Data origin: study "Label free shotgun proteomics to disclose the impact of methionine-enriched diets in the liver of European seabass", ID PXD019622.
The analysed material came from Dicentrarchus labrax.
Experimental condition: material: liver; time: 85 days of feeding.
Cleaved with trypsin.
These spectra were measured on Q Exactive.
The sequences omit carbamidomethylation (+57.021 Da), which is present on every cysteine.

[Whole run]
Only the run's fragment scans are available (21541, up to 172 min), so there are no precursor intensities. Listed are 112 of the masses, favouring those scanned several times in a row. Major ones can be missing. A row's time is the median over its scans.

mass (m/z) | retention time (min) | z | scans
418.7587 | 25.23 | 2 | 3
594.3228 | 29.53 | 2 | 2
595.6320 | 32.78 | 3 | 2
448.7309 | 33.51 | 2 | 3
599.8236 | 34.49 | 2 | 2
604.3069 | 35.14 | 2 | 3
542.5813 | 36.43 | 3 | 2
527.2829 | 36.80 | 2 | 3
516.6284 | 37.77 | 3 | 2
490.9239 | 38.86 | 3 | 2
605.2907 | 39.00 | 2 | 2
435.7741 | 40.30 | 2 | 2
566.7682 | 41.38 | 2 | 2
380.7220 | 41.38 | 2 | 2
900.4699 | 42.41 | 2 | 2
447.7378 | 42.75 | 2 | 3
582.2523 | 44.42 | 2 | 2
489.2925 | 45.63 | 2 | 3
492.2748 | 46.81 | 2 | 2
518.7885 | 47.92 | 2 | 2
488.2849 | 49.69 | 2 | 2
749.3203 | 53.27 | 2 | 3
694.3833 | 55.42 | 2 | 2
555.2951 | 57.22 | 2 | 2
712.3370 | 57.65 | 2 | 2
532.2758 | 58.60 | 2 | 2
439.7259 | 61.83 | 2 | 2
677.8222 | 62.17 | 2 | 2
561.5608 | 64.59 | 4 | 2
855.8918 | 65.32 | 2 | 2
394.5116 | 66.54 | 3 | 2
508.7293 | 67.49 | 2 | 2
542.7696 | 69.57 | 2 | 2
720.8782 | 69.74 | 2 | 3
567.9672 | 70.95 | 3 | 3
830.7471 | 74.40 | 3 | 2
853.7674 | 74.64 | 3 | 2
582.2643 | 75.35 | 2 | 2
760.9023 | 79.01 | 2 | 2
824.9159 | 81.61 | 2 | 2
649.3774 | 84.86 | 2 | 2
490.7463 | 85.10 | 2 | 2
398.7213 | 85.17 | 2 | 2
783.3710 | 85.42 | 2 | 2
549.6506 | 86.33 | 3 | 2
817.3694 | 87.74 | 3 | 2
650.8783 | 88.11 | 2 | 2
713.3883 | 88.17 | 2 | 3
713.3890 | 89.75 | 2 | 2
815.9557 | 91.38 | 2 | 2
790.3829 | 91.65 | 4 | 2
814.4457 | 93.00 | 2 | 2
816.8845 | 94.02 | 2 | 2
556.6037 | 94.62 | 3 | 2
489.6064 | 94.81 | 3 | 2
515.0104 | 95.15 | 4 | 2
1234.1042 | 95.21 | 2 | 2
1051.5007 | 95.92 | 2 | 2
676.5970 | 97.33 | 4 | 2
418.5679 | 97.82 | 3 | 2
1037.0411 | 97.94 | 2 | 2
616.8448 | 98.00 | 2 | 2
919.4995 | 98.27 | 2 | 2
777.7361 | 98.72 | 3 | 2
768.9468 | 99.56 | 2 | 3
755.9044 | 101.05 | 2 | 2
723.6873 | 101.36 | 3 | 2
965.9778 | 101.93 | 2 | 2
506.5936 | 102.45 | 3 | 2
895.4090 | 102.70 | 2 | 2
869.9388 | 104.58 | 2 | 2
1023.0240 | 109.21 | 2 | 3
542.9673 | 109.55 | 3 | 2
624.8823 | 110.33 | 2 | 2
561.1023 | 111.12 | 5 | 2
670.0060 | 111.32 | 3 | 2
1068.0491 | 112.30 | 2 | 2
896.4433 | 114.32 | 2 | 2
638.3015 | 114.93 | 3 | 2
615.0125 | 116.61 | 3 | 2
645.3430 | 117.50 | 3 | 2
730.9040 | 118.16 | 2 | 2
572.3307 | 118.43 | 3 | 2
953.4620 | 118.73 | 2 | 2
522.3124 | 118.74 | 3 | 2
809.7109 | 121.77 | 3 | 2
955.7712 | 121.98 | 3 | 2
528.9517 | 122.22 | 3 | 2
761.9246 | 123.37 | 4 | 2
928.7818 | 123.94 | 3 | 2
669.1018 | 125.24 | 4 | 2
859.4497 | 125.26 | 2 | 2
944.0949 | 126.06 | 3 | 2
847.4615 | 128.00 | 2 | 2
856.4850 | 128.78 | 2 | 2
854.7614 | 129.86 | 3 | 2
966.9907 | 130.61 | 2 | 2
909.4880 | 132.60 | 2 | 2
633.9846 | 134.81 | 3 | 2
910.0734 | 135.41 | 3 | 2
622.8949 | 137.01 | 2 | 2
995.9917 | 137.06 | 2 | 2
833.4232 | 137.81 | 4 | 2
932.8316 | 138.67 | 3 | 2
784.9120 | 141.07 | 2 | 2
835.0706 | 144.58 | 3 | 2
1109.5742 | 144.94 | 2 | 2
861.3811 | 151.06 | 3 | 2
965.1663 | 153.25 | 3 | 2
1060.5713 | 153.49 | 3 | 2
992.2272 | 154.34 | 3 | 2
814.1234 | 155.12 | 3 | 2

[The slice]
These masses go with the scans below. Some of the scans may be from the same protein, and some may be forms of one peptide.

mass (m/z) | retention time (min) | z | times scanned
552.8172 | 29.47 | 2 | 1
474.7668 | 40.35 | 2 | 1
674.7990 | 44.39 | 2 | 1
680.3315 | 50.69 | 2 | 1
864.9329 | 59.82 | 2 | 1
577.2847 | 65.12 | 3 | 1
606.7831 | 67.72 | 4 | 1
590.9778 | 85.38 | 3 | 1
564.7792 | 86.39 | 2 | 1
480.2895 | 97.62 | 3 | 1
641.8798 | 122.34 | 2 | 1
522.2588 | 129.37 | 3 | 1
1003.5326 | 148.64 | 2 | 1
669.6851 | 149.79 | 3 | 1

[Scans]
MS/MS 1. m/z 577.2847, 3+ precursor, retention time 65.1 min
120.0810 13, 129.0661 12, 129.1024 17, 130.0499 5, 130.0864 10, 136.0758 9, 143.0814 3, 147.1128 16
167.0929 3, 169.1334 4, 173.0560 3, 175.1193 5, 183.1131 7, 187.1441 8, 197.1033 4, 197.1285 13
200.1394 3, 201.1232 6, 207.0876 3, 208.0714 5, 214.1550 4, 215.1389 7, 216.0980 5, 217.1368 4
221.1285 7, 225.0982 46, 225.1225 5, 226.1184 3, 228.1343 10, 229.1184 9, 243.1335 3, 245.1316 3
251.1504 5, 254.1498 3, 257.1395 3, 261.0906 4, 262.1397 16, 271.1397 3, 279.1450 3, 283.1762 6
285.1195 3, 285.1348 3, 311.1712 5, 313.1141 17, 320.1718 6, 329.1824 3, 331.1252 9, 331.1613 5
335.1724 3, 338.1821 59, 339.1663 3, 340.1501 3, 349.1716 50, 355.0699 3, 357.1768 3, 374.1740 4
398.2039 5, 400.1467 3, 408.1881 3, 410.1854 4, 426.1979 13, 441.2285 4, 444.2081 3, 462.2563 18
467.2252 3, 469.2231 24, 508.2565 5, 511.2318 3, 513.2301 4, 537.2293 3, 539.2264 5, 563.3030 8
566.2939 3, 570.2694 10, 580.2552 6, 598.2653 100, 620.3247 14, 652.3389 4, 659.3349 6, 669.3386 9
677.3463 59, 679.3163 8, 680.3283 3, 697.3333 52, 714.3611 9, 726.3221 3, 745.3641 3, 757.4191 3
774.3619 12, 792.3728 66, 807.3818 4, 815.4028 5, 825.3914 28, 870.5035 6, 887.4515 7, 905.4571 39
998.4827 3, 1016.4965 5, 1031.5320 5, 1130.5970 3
Assignment: SHLMEVQLN(deam)GGTISDK
Confidence: secure
From: Large ribosomal subunit protein uL3 (rpl3, A0A8C4I257)
Ions assigned: 129.1024: y1-18, 130.0864: y1-17, 147.1128: y1, 173.0560: internal N(deam)G, 183.1131: internal IS-18, 187.1441: internal TI-28, 197.1033: a2, 197.1285: internal TI-18, 200.1394: internal VQ-28, 201.1232: internal IS, 207.0876: b2-18, 215.1389: internal TI, 216.0980: internal GGT, 217.1368: internal LM-28, 225.0982: b2, 228.1343: internal VQ, 229.1184: internal EV, 245.1316: internal LM, 251.1504: internal HL, 261.0906: internal ME, 262.1397: y2, 320.1718: b3-18, 329.1824: internal GGTI, 331.1252: internal N(deam)GGT, 331.1613: y3-18, 338.1821: b3, 339.1663: internal EVQ-18, 349.1716: y3, 357.1768: internal EVQ, 374.1740: internal LME, 441.2285: a4, 462.2563: y4, 469.2231: b4, 508.2565: y10-18(2+), 511.2318: internal HLME, 563.3030: y5, 570.2694: a5, 580.2552: b5-18, 598.2653: b5, 620.3247: y6, 659.3349: y7-18, 669.3386: a6, 677.3463: y7, 679.3163: b6-18, 697.3333: b6, 774.3619: y8-18, 792.3728: y8, 807.3818: b7-18, 825.3914: b7, 887.4515: y9-18, 905.4571: y9, 1016.4965: y10-17

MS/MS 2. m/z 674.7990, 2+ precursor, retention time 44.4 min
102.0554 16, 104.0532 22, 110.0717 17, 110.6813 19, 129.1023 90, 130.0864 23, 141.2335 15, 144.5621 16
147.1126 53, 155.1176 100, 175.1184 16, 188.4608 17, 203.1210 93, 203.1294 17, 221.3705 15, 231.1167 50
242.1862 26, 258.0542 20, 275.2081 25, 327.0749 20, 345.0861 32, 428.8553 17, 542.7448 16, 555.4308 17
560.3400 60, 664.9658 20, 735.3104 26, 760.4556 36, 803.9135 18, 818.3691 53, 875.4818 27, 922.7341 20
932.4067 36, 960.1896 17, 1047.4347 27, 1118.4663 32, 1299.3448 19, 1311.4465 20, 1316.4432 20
Assignment: VMADNPSWDGEK
Confidence: probable
From: Pre-mRNA-processing-splicing factor 8 (prpf8, A0A8C4GJJ1)
Ions assigned: 102.0554: immonium E, 104.0532: immonium M, 129.1023: y1-18, 130.0864: y1-17, 147.1126: y1, 203.1210: a2, 231.1167: b2, 818.3691: y7, 932.4067: y8, 1047.4347: y9, 1118.4663: y10

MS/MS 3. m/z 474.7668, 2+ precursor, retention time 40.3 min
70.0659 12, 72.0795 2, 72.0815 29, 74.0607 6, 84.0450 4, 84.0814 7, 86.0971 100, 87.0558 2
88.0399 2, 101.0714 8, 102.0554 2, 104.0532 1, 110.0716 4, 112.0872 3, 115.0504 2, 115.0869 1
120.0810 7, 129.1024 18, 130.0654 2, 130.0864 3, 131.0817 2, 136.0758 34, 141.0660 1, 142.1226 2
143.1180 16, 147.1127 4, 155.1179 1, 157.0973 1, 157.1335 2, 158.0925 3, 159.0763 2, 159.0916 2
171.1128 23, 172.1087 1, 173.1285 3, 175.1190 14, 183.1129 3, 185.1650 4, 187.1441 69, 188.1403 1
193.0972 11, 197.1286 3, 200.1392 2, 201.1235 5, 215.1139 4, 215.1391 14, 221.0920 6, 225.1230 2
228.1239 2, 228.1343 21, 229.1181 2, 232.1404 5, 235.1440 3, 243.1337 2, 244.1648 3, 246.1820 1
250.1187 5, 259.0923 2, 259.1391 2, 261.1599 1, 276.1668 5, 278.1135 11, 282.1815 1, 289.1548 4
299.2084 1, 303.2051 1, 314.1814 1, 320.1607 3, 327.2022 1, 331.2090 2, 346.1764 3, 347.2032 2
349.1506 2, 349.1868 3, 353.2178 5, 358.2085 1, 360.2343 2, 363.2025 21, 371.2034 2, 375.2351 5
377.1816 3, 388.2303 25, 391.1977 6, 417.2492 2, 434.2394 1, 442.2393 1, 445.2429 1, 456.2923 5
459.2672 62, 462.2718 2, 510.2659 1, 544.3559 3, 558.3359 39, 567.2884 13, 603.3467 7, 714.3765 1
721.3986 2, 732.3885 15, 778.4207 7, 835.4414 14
Assignment: LGGYVAGVGR
Confidence: secure
From: Regucalcin (rgn, A0A8P4GAU6)
Ions assigned: 72.0815: immonium V, 86.0971: immonium L/I, 87.0558: internal GG-28, 112.0872: immonium R-17, 115.0504: internal GG, 129.1024: internal GV-28, 136.0758: immonium Y, 143.1180: a2, 157.0973: internal GV, 158.0925: y1-17, 171.1128: b2, 175.1190: y1, 193.0972: internal GY-28, 200.1392: a3, 215.1139: y2-17, 221.0920: internal GY, 228.1343: b3, 232.1404: y2, 278.1135: internal GGY, 314.1814: y3-17, 320.1607: internal GYV, 327.2022: internal VAGV, 331.2090: y3, 363.2025: a4, 371.2034: y4-17, 377.1816: internal GGYV, 388.2303: y4, 391.1977: b4, 442.2393: y5-17, 459.2672: y5, 558.3359: y6, 721.3986: y7, 778.4207: y8, 835.4414: y9

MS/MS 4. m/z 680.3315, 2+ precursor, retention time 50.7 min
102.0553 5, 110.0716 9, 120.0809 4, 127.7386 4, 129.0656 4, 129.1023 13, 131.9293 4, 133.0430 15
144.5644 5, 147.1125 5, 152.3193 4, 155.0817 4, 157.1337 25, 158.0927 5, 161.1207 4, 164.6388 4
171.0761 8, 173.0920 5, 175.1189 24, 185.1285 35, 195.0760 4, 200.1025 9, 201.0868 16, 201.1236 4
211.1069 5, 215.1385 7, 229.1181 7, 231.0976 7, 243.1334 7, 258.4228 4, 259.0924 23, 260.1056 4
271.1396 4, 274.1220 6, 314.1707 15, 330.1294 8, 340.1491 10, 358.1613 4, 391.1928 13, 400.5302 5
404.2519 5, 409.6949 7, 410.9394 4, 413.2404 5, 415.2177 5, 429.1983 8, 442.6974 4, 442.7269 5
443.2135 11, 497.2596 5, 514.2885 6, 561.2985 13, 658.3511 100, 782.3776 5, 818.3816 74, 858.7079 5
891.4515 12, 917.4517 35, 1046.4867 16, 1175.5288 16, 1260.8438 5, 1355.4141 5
Assignment: LAEEVCPGITDR
Confidence: secure
From: non-specific serine/threonine protein kinase (stk26, A0A8C4EM00)
Ions assigned: 102.0553: immonium E, 133.0430: immonium C(cam), 155.0817: internal PG, 157.1337: a2, 158.0927: y1-17, 173.0920: internal AE-28, 175.1189: y1, 185.1285: b2, 201.0868: internal AE, 201.1236: internal EV-28, 211.1069: internal EV-18, 215.1385: internal IT, 229.1181: internal EV, 231.0976: internal EE-28, 259.0924: internal EE, 260.1056: internal VC, 314.1707: b3, 330.1294: internal AEE, 340.1491: internal EEV-18, 358.1613: internal EEV, 391.1928: y3, 409.6949: y7(2+), 415.2177: a4, 429.1983: internal AEEV, 443.2135: b4, 561.2985: y5, 658.3511: y6, 818.3816: y7, 917.4517: y8, 1046.4867: y9, 1175.5288: y10

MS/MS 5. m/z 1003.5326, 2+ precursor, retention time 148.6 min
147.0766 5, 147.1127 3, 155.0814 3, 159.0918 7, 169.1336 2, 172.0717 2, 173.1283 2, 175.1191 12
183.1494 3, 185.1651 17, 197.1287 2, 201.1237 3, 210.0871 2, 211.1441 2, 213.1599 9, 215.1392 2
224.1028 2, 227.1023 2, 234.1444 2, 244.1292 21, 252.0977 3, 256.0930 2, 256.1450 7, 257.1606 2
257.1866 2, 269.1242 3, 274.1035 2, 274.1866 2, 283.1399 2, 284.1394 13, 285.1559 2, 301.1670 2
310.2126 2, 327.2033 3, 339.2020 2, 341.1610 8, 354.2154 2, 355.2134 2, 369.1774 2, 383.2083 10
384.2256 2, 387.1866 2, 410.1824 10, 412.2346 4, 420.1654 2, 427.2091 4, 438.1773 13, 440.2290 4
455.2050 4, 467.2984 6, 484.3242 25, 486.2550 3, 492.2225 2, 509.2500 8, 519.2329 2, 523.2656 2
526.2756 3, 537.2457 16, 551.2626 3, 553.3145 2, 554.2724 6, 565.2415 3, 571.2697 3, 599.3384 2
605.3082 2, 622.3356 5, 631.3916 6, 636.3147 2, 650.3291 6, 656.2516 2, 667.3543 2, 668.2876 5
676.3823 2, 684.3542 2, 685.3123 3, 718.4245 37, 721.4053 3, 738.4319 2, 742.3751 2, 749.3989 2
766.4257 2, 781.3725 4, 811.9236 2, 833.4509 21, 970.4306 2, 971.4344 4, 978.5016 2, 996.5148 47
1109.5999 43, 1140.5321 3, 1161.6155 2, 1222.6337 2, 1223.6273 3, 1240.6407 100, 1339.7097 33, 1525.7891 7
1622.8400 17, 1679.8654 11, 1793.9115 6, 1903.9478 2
Assignment: LVNGPWVMLYDSFPLVR
Confidence: secure
From: Cytochrome P450 2F2-like (LOC127353444, A0A8P4G8B7)
Ions assigned: 155.0814: internal GP, 159.0918: immonium W, 172.0717: internal NG, 175.1191: y1, 183.1494: internal PL-28, 185.1651: a2, 211.1441: internal PL, 213.1599: b2, 256.1450: internal PW-28, 257.1606: y2-17, 269.1242: internal NGP, 274.1866: y2, 284.1394: internal PW, 310.2126: internal PLV, 327.2033: b3, 341.1610: internal GPW, 383.2083: internal PWV, 384.2256: b4, 440.2290: internal GPWV, 455.2050: internal NGPW, 467.2984: y4-17, 484.3242: y4, 631.3916: y5, 650.3291: b6-17, 667.3543: b6, 718.4245: y6, 738.4319: a7, 749.3989: b7-17, 766.4257: b7, 811.9236: y13(2+), 833.4509: y7, 978.5016: y8-18, 996.5148: y8, 1109.5999: y9, 1222.6337: y10-18, 1223.6273: y10-18 13C, 1240.6407: y10, 1339.7097: y11, 1525.7891: y12, 1622.8400: y13, 1679.8654: y14, 1793.9115: y15

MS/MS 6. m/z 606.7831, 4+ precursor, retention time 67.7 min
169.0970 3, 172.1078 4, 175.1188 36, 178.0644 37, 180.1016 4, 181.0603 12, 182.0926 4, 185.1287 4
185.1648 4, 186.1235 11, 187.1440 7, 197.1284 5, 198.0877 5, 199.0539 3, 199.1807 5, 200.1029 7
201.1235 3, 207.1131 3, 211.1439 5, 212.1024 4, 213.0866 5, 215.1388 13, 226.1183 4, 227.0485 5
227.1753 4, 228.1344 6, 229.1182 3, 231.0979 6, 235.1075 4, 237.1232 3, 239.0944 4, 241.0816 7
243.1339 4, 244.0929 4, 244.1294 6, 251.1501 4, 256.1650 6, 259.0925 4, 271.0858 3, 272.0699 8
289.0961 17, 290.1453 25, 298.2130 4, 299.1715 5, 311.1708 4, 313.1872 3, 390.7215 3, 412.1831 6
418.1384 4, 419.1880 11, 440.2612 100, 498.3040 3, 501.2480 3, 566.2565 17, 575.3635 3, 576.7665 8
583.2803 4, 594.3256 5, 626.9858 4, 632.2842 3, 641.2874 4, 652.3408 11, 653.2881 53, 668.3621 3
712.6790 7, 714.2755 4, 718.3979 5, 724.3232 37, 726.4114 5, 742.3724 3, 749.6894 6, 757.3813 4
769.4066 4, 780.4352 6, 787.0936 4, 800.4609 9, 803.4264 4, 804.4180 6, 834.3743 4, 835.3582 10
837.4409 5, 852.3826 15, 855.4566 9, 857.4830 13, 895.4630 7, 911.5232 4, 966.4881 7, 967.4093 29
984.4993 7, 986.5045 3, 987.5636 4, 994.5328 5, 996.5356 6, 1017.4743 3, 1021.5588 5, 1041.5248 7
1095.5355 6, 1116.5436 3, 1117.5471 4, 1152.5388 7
Assignment: CQEEIDRVLEGKDQASFEDR
Confidence: secure
From: Cytochrome P450 2F2-like (LOC127353444, A0A8P4G8B7)
Ions assigned: 175.1188: y1, 271.0858: b2-18, 272.0699: b2-17, 289.0961: b2, 290.1453: y2, 418.1384: b3, 419.1880: y3, 498.3040: internal RVLE, 566.2565: y4, 576.7665: y10(2+), 632.2842: y11-18(2+), 641.2874: y11(2+), 653.2881: y5, 712.6790: y18(3+), 724.3232: y6, 834.3743: y7-18, 835.3582: y7-17, 852.3826: y7, 967.4093: y8

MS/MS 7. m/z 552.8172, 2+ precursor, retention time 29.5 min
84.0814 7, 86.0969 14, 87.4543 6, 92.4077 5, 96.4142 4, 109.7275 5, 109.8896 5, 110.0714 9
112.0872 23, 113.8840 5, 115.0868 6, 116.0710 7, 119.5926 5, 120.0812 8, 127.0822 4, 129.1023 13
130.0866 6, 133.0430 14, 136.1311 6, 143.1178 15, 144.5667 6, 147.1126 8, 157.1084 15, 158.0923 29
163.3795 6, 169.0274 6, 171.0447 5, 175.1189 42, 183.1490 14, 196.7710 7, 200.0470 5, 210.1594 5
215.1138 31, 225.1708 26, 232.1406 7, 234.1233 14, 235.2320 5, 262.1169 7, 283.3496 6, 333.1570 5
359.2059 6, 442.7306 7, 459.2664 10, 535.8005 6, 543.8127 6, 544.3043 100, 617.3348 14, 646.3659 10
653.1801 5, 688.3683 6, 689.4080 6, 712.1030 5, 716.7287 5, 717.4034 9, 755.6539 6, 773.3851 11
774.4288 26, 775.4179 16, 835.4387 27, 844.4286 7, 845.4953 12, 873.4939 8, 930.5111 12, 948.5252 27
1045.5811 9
Against scan 3, the neutral mass is about 156.10 Da heavier. The peaks in common include scan 3's y1, y2, y5 and y9.
Assignment: RLGGYVAGVGR
Confidence: secure
From: Regucalcin (rgn, A0A8P4GAU6)
Ions assigned: 86.0969: immonium L/I, 112.0872: immonium R-17, 157.1084: y1-18, 158.0923: y1-17, 175.1189: y1, 215.1138: y2-17, 232.1406: y2, 359.2059: b7(2+), 459.2664: y5, 543.8127: parent-18(2+), 544.3043: parent-17(2+), 646.3659: b6, 689.4080: a7, 717.4034: b7, 774.4288: b8, 835.4387: y9, 845.4953: a9, 873.4939: b9, 930.5111: b10, 948.5252: y10

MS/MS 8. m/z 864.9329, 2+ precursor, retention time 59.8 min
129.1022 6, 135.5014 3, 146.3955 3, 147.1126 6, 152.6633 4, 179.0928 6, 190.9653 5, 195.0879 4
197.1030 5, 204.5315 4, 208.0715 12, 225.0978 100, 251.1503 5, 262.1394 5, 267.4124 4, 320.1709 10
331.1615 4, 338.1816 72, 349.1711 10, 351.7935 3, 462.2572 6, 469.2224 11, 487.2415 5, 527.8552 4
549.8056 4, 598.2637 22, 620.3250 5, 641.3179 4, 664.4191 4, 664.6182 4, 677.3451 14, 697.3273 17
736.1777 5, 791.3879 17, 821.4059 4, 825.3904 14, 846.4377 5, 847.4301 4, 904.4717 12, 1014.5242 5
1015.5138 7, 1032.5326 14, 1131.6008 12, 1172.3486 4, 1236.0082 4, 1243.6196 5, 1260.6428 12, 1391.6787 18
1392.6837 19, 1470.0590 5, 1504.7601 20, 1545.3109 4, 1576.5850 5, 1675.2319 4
Against scan 1, this peptide measures about 0.98 Da lighter. Shared peaks include that scan's b6, b7, y1, y2, y3, y4, y6 and y7. Moved by the same mass: that scan's y8 to 791.3879, y9 to 904.4717.
Assignment: SHLMEVQLNGGTISDK
Confidence: secure
From: Large ribosomal subunit protein uL3 (rpl3, A0A8C4I257)
Ions assigned: 129.1022: y1-18, 147.1126: y1, 197.1030: a2, 225.0978: b2, 251.1503: internal HL, 262.1394: y2, 320.1709: b3-18, 331.1615: y3-18, 338.1816: b3, 349.1711: y3, 462.2572: y4, 469.2224: b4, 598.2637: b5, 620.3250: y6, 677.3451: y7, 697.3273: b6, 791.3879: y8, 825.3904: b7, 904.4717: y9, 1014.5242: y10-18, 1032.5326: y10, 1131.6008: y11, 1243.6196: y12-17, 1260.6428: y12, 1391.6787: y13, 1392.6837: y13 13C, 1504.7601: y14

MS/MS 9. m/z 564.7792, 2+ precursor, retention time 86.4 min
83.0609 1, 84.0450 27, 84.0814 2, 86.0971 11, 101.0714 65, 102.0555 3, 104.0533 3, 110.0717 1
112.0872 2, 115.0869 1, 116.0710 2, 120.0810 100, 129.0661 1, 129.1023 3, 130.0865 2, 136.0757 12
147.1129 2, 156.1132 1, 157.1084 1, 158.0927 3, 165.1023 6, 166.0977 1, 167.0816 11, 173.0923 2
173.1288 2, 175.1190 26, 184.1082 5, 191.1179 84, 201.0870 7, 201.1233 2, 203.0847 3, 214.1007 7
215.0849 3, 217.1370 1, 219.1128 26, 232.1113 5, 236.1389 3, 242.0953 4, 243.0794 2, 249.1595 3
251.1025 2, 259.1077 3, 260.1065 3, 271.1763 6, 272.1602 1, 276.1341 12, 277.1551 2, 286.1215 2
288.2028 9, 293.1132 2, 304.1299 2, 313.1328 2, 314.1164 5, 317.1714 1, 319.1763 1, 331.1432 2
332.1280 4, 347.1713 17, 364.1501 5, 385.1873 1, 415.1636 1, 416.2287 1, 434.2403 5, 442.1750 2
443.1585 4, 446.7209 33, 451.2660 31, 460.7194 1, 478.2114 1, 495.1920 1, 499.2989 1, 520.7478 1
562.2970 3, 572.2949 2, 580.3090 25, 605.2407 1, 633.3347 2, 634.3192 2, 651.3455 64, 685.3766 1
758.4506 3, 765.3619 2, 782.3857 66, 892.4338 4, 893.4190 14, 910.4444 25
Assignment: AFQMAEYLR
Confidence: secure
From: Profilin (LOC127349888, A0A8C4E2W3)
Ions assigned: 84.0450: immonium E-18, 86.0971: immonium L/I, 101.0714: immonium Q, 102.0555: immonium E, 104.0533: immonium M, 112.0872: immonium R-17, 120.0810: immonium F, 136.0757: immonium Y, 157.1084: y1-18, 158.0927: y1-17, 173.0923: internal AE-28, 175.1190: y1, 191.1179: a2, 201.0870: internal AE, 203.0847: internal MA, 219.1128: b2, 232.1113: internal QM-28, 249.1595: internal YL-28, 260.1065: internal QM, 271.1763: y2-17, 276.1341: internal FQ, 277.1551: internal YL, 288.2028: y2, 293.1132: internal EY, 314.1164: internal MAE-18, 317.1714: y5-18(2+), 319.1763: a3, 331.1432: internal QMA, 332.1280: internal MAE, 347.1713: b3, 364.1501: internal AEY, 434.2403: y3-17, 446.7209: y7-18(2+), 451.2660: y3, 478.2114: b4, 495.1920: internal MAEY, 520.7478: y8-17(2+), 562.2970: y4-18, 580.3090: y4, 633.3347: y5-18, 634.3192: y5-17, 651.3455: y5, 765.3619: y6-17, 782.3857: y6, 892.4338: y7-18, 893.4190: y7-17, 910.4444: y7

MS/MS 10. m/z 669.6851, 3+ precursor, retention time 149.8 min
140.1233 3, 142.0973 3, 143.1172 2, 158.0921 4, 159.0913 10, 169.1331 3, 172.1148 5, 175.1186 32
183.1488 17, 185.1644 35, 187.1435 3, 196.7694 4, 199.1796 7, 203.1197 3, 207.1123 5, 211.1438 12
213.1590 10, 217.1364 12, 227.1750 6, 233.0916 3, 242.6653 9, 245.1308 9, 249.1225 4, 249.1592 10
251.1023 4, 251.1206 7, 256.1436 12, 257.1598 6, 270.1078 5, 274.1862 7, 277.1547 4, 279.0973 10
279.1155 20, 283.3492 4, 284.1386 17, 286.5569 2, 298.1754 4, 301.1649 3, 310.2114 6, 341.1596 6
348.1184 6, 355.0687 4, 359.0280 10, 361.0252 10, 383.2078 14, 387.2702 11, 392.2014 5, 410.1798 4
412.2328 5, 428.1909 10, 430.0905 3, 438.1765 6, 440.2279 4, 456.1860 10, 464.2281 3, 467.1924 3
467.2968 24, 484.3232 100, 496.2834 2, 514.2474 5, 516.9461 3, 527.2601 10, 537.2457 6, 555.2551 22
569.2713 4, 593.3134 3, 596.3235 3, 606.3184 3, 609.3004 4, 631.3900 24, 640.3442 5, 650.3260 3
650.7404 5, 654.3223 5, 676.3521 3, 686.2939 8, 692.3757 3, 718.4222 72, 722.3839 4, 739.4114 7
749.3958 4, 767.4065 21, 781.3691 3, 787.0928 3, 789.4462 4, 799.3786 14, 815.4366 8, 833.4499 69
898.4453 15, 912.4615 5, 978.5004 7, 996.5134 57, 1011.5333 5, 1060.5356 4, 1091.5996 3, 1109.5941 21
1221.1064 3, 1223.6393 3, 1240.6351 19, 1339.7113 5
Against scan 5, this peptide measures about 0.98 Da heavier. Recurring here: that scan's y4, y5, y6, y7, y8, y9, y10 and y11. Shifted by that mass: scan 5's b7 to 767.4065.
Assignment: LVN(deam)GPWVMLYDSFPLVR
Confidence: probable
From: Cytochrome P450 2F2-like (LOC127353444, A0A8P4G8B7)
Ions assigned: 158.0921: y1-17, 159.0913: immonium W, 175.1186: y1, 183.1488: internal PL-28, 185.1644: a2, 211.1438: internal PL, 213.1590: b2, 217.1364: internal ML-28, 242.6653: y4(2+), 245.1308: internal ML, 249.1592: internal LY-28, 251.1023: internal YD-28, 256.1436: internal PW-28, 257.1598: y2-17, 270.1078: internal N(deam)GP, 274.1862: y2, 277.1547: internal LY, 279.0973: internal YD, 284.1386: internal PW, 310.2114: internal PLV, 341.1596: internal GPW, 383.2078: internal PWV, 387.2702: y3, 440.2279: internal GPWV, 456.1860: internal N(deam)GPW, 467.2968: y4-17, 484.3232: y4, 514.2474: internal PWVM, 631.3900: y5, 650.3260: b6-18, 718.4222: y6, 739.4114: a7, 749.3958: b7-18, 767.4065: b7, 815.4366: y7-18, 833.4499: y7, 898.4453: b8, 978.5004: y8-18, 996.5134: y8, 1011.5333: b9, 1109.5941: y9, 1240.6351: y10, 1339.7113: y11

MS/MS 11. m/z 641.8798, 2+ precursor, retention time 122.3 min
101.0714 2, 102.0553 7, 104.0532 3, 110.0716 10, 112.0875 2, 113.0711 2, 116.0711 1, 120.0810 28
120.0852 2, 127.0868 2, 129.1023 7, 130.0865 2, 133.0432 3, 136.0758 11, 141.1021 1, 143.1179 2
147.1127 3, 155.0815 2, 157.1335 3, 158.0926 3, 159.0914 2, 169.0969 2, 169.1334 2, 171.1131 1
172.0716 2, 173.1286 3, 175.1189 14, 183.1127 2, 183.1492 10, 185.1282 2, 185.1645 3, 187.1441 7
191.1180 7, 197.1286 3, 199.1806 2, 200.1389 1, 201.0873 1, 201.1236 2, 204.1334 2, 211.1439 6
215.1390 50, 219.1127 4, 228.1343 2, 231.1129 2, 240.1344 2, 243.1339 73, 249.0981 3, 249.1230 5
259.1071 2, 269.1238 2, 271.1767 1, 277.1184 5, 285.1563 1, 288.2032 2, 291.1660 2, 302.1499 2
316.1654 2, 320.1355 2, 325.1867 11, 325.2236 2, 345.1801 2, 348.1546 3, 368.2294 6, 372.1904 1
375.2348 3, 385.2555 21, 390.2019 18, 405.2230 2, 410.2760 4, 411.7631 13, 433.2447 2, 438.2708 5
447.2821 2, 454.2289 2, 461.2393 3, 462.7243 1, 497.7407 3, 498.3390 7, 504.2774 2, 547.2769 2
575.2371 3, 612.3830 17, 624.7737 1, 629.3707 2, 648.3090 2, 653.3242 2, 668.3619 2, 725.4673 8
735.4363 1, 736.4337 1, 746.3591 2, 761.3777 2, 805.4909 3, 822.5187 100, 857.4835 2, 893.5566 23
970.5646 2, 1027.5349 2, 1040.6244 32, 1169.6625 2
Assignment: IEFAPLNIPLR
Confidence: secure
From: Acyltransferase (mogat3a, A0A8P4KJZ7)
Ions assigned: 102.0553: immonium E, 112.0875: immonium R-17, 120.0810: immonium F, 141.1021: internal AP-28, 158.0926: y1-17, 169.0969: internal AP, 175.1189: y1, 183.1492: internal PL-28, 191.1180: internal FA-28, 200.1389: internal LN-28, 211.1439: internal PL, 215.1390: a2, 219.1127: internal FA, 228.1343: internal LN, 243.1339: b2, 249.1230: internal EF-28, 259.1071: internal EF-18, 271.1767: y2-17, 277.1184: internal EF, 288.2032: y2, 316.1654: internal FAP, 325.1867: internal PLN, 348.1546: internal EFA, 368.2294: y3-17, 372.1904: b3-18, 385.2555: y3, 390.2019: b3, 411.7631: y7(2+), 433.2447: a4, 438.2708: internal PLNI, 447.2821: y8(2+), 461.2393: b4, 498.3390: y4, 612.3830: y5, 725.4673: y6, 805.4909: y7-17, 822.5187: y7, 893.5566: y8, 1040.6244: y9, 1169.6625: y10

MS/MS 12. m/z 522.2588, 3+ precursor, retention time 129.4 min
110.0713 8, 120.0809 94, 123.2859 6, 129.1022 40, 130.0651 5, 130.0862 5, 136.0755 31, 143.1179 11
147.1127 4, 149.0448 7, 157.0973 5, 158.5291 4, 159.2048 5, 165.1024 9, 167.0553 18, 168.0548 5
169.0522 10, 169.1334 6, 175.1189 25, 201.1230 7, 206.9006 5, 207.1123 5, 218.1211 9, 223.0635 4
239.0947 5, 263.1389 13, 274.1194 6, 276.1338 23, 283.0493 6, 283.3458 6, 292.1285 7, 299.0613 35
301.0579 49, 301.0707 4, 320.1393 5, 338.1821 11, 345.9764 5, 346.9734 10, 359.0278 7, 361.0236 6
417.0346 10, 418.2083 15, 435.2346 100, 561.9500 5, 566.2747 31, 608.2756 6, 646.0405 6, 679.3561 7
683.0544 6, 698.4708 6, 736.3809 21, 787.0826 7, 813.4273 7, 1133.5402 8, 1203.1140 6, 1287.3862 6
Assignment: GVFQYSFGLMPYR
Confidence: secure
From: Acyltransferase (mogat3a, A0A8P4KJZ7)
Ions assigned: 120.0809: immonium F, 129.1022: a2, 136.0755: immonium Y, 157.0973: b2, 175.1189: y1, 218.1211: y3(2+), 276.1338: internal FQ, 292.1285: internal QY, 338.1821: y2, 418.2083: y3-17, 435.2346: y3, 566.2747: y4, 679.3561: y5, 736.3809: y6, 1133.5402: y9

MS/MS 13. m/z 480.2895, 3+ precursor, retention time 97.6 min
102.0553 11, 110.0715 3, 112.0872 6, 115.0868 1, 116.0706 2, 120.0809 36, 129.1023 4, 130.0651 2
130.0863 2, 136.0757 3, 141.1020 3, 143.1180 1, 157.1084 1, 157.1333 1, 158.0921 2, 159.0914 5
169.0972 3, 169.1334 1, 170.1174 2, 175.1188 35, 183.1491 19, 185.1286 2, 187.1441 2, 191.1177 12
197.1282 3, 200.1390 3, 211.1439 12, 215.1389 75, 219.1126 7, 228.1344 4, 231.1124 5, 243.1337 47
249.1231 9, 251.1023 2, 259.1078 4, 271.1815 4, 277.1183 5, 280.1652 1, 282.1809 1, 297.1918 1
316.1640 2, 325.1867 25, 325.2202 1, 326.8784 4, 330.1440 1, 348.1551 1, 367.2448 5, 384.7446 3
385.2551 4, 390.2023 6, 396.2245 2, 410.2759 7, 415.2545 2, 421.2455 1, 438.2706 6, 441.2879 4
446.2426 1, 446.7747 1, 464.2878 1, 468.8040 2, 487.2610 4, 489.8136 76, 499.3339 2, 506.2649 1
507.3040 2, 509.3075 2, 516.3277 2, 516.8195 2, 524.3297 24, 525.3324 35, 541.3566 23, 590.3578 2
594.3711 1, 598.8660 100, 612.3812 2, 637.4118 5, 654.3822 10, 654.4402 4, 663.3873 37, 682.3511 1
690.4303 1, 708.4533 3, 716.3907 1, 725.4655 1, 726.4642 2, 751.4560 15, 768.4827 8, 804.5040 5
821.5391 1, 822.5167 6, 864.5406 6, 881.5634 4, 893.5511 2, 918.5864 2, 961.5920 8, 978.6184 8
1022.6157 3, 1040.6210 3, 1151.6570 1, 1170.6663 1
Against scan 11, the neutral mass is about 156.10 Da heavier. Recurring here: scan 11's b2, b3 and y1. Shifted by that mass: that scan's y3 to 541.3566 (y4 here), y4 to 654.4402 (y5 here), y5 to 768.4827 (y6 here), y6 to 881.5634 (y7 here), y7 to 978.6184 (y8 here).
Assignment: IEFAPLNIPLRR
Confidence: secure
From: Acyltransferase (mogat3a, A0A8P4KJZ7)
Ions assigned: 102.0553: immonium E, 112.0872: immonium R-17, 120.0809: immonium F, 141.1020: internal AP-28, 157.1084: y1-18, 158.0921: y1-17, 169.0972: internal AP, 175.1188: y1, 183.1491: internal PL-28, 191.1177: internal FA-28, 200.1390: internal LN-28, 211.1439: internal PL, 215.1389: a2, 219.1126: internal FA, 228.1344: internal LN, 243.1337: b2, 249.1231: internal EF-28, 259.1078: internal EF-18, 271.1815: y4(2+), 277.1183: internal EF, 282.1809: internal APL, 316.1640: internal FAP, 325.1867: internal PLN, 330.1440: internal EFA-18, 348.1551: internal EFA, 367.2448: internal PLR, 384.7446: y6(2+), 390.2023: b3, 396.2245: internal APLN, 438.2706: internal PLNI, 441.2879: y7(2+), 489.8136: y8(2+), 516.8195: y9-17(2+), 524.3297: y4-17, 525.3324: y9(2+), 541.3566: y4, 590.3578: y10-17(2+), 598.8660: y10(2+), 637.4118: y5-17, 654.3822: y11-18(2+), 654.4402: y5, 663.3873: y11(2+), 751.4560: y6-17, 768.4827: y6, 864.5406: y7-17, 881.5634: y7, 961.5920: y8-17, 978.6184: y8

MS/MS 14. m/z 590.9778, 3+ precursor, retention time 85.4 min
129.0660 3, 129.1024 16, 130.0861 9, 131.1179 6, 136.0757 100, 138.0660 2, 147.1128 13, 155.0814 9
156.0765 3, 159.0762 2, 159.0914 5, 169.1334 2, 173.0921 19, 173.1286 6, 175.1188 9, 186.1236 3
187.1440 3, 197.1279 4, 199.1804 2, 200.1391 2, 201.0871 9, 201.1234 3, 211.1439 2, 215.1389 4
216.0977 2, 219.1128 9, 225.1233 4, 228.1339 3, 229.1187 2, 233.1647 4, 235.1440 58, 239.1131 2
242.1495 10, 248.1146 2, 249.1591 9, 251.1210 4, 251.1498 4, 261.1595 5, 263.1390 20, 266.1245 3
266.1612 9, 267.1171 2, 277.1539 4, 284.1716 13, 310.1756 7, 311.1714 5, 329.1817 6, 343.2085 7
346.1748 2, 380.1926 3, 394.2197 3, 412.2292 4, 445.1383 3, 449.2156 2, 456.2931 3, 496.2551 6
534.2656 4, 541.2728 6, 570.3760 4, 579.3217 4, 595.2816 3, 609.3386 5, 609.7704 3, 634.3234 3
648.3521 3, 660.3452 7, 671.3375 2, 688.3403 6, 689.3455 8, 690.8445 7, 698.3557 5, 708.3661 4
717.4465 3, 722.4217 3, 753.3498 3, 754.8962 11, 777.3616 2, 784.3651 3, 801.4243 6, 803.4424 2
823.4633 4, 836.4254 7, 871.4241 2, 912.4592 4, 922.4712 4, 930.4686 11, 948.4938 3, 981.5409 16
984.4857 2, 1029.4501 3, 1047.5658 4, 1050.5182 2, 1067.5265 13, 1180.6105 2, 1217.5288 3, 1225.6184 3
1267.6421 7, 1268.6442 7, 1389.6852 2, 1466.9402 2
Assignment: VYLQSLHELFEQHK
Confidence: secure
From: Acyltransferase (mogat3a, A0A8P4KJZ7)
Ions assigned: 129.1024: y1-18, 130.0861: y1-17, 136.0757: immonium Y, 147.1128: y1, 173.1286: internal SL-28, 201.1234: internal SL, 216.0977: internal QS, 233.1647: internal LF-28, 235.1440: a2, 242.1495: internal LQ, 249.1591: internal YL-28, 251.1498: internal LH, 261.1595: internal LF, 263.1390: b2, 266.1245: internal QH, 266.1612: y2-18, 277.1539: internal YL, 284.1716: y2, 311.1714: internal LQS-18, 329.1817: internal LQS, 380.1926: internal LHE, 394.2197: y3-18, 412.2292: y3, 534.2656: y8(2+), 541.2728: y4, 634.3234: y10(2+), 688.3403: y5, 689.3455: y11-18(2+), 698.3557: y11(2+), 754.8962: y12(2+), 801.4243: y6, 836.4254: y13(2+), 912.4592: y7-18, 930.4686: y7, 1067.5265: y8, 1180.6105: y9, 1267.6421: y10, 1268.6442: y10 13C

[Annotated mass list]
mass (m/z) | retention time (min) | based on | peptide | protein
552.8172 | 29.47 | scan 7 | RLGGYVAGVGR | rgn
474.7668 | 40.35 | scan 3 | LGGYVAGVGR | rgn
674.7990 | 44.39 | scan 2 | VMADNPSWDGEK | prpf8
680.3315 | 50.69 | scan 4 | LAEEVCPGITDR | stk26
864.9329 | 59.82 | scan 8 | SHLMEVQLNGGTISDK | rpl3
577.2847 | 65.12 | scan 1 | SHLMEVQLN(deam)GGTISDK | rpl3
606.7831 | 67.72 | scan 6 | CQEEIDRVLEGKDQASFEDR | Cytochrome P450 2F2-like (A0A8P4G8B7)
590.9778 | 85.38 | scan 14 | VYLQSLHELFEQHK | mogat3a
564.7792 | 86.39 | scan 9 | AFQMAEYLR | Profilin (A0A8C4E2W3)
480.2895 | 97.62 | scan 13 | IEFAPLNIPLRR | mogat3a
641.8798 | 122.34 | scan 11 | IEFAPLNIPLR | mogat3a
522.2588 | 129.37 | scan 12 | GVFQYSFGLMPYR | mogat3a
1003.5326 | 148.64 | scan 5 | LVNGPWVMLYDSFPLVR | Cytochrome P450 2F2-like (A0A8P4G8B7)
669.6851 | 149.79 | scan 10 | LVN(deam)GPWVMLYDSFPLVR | Cytochrome P450 2F2-like (A0A8P4G8B7)

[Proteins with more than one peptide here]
- Scans 3 and 7: 2 peptides of Regucalcin (rgn, A0A8P4GAU6). These scans cover residues 66-76 of its 272 residues.
- Scans 5, 6 and 10: 2 peptides of Cytochrome P450 2F2-like (LOC127353444, A0A8P4G8B7). These scans cover residues 206-222 and 320-339 of its 489 residues.
- Scans 11, 12, 13 and 14: 4 peptides of Acyltransferase (mogat3a, A0A8P4KJZ7). These scans cover residues 3-14, 266-278 and 308-321 of its 335 residues.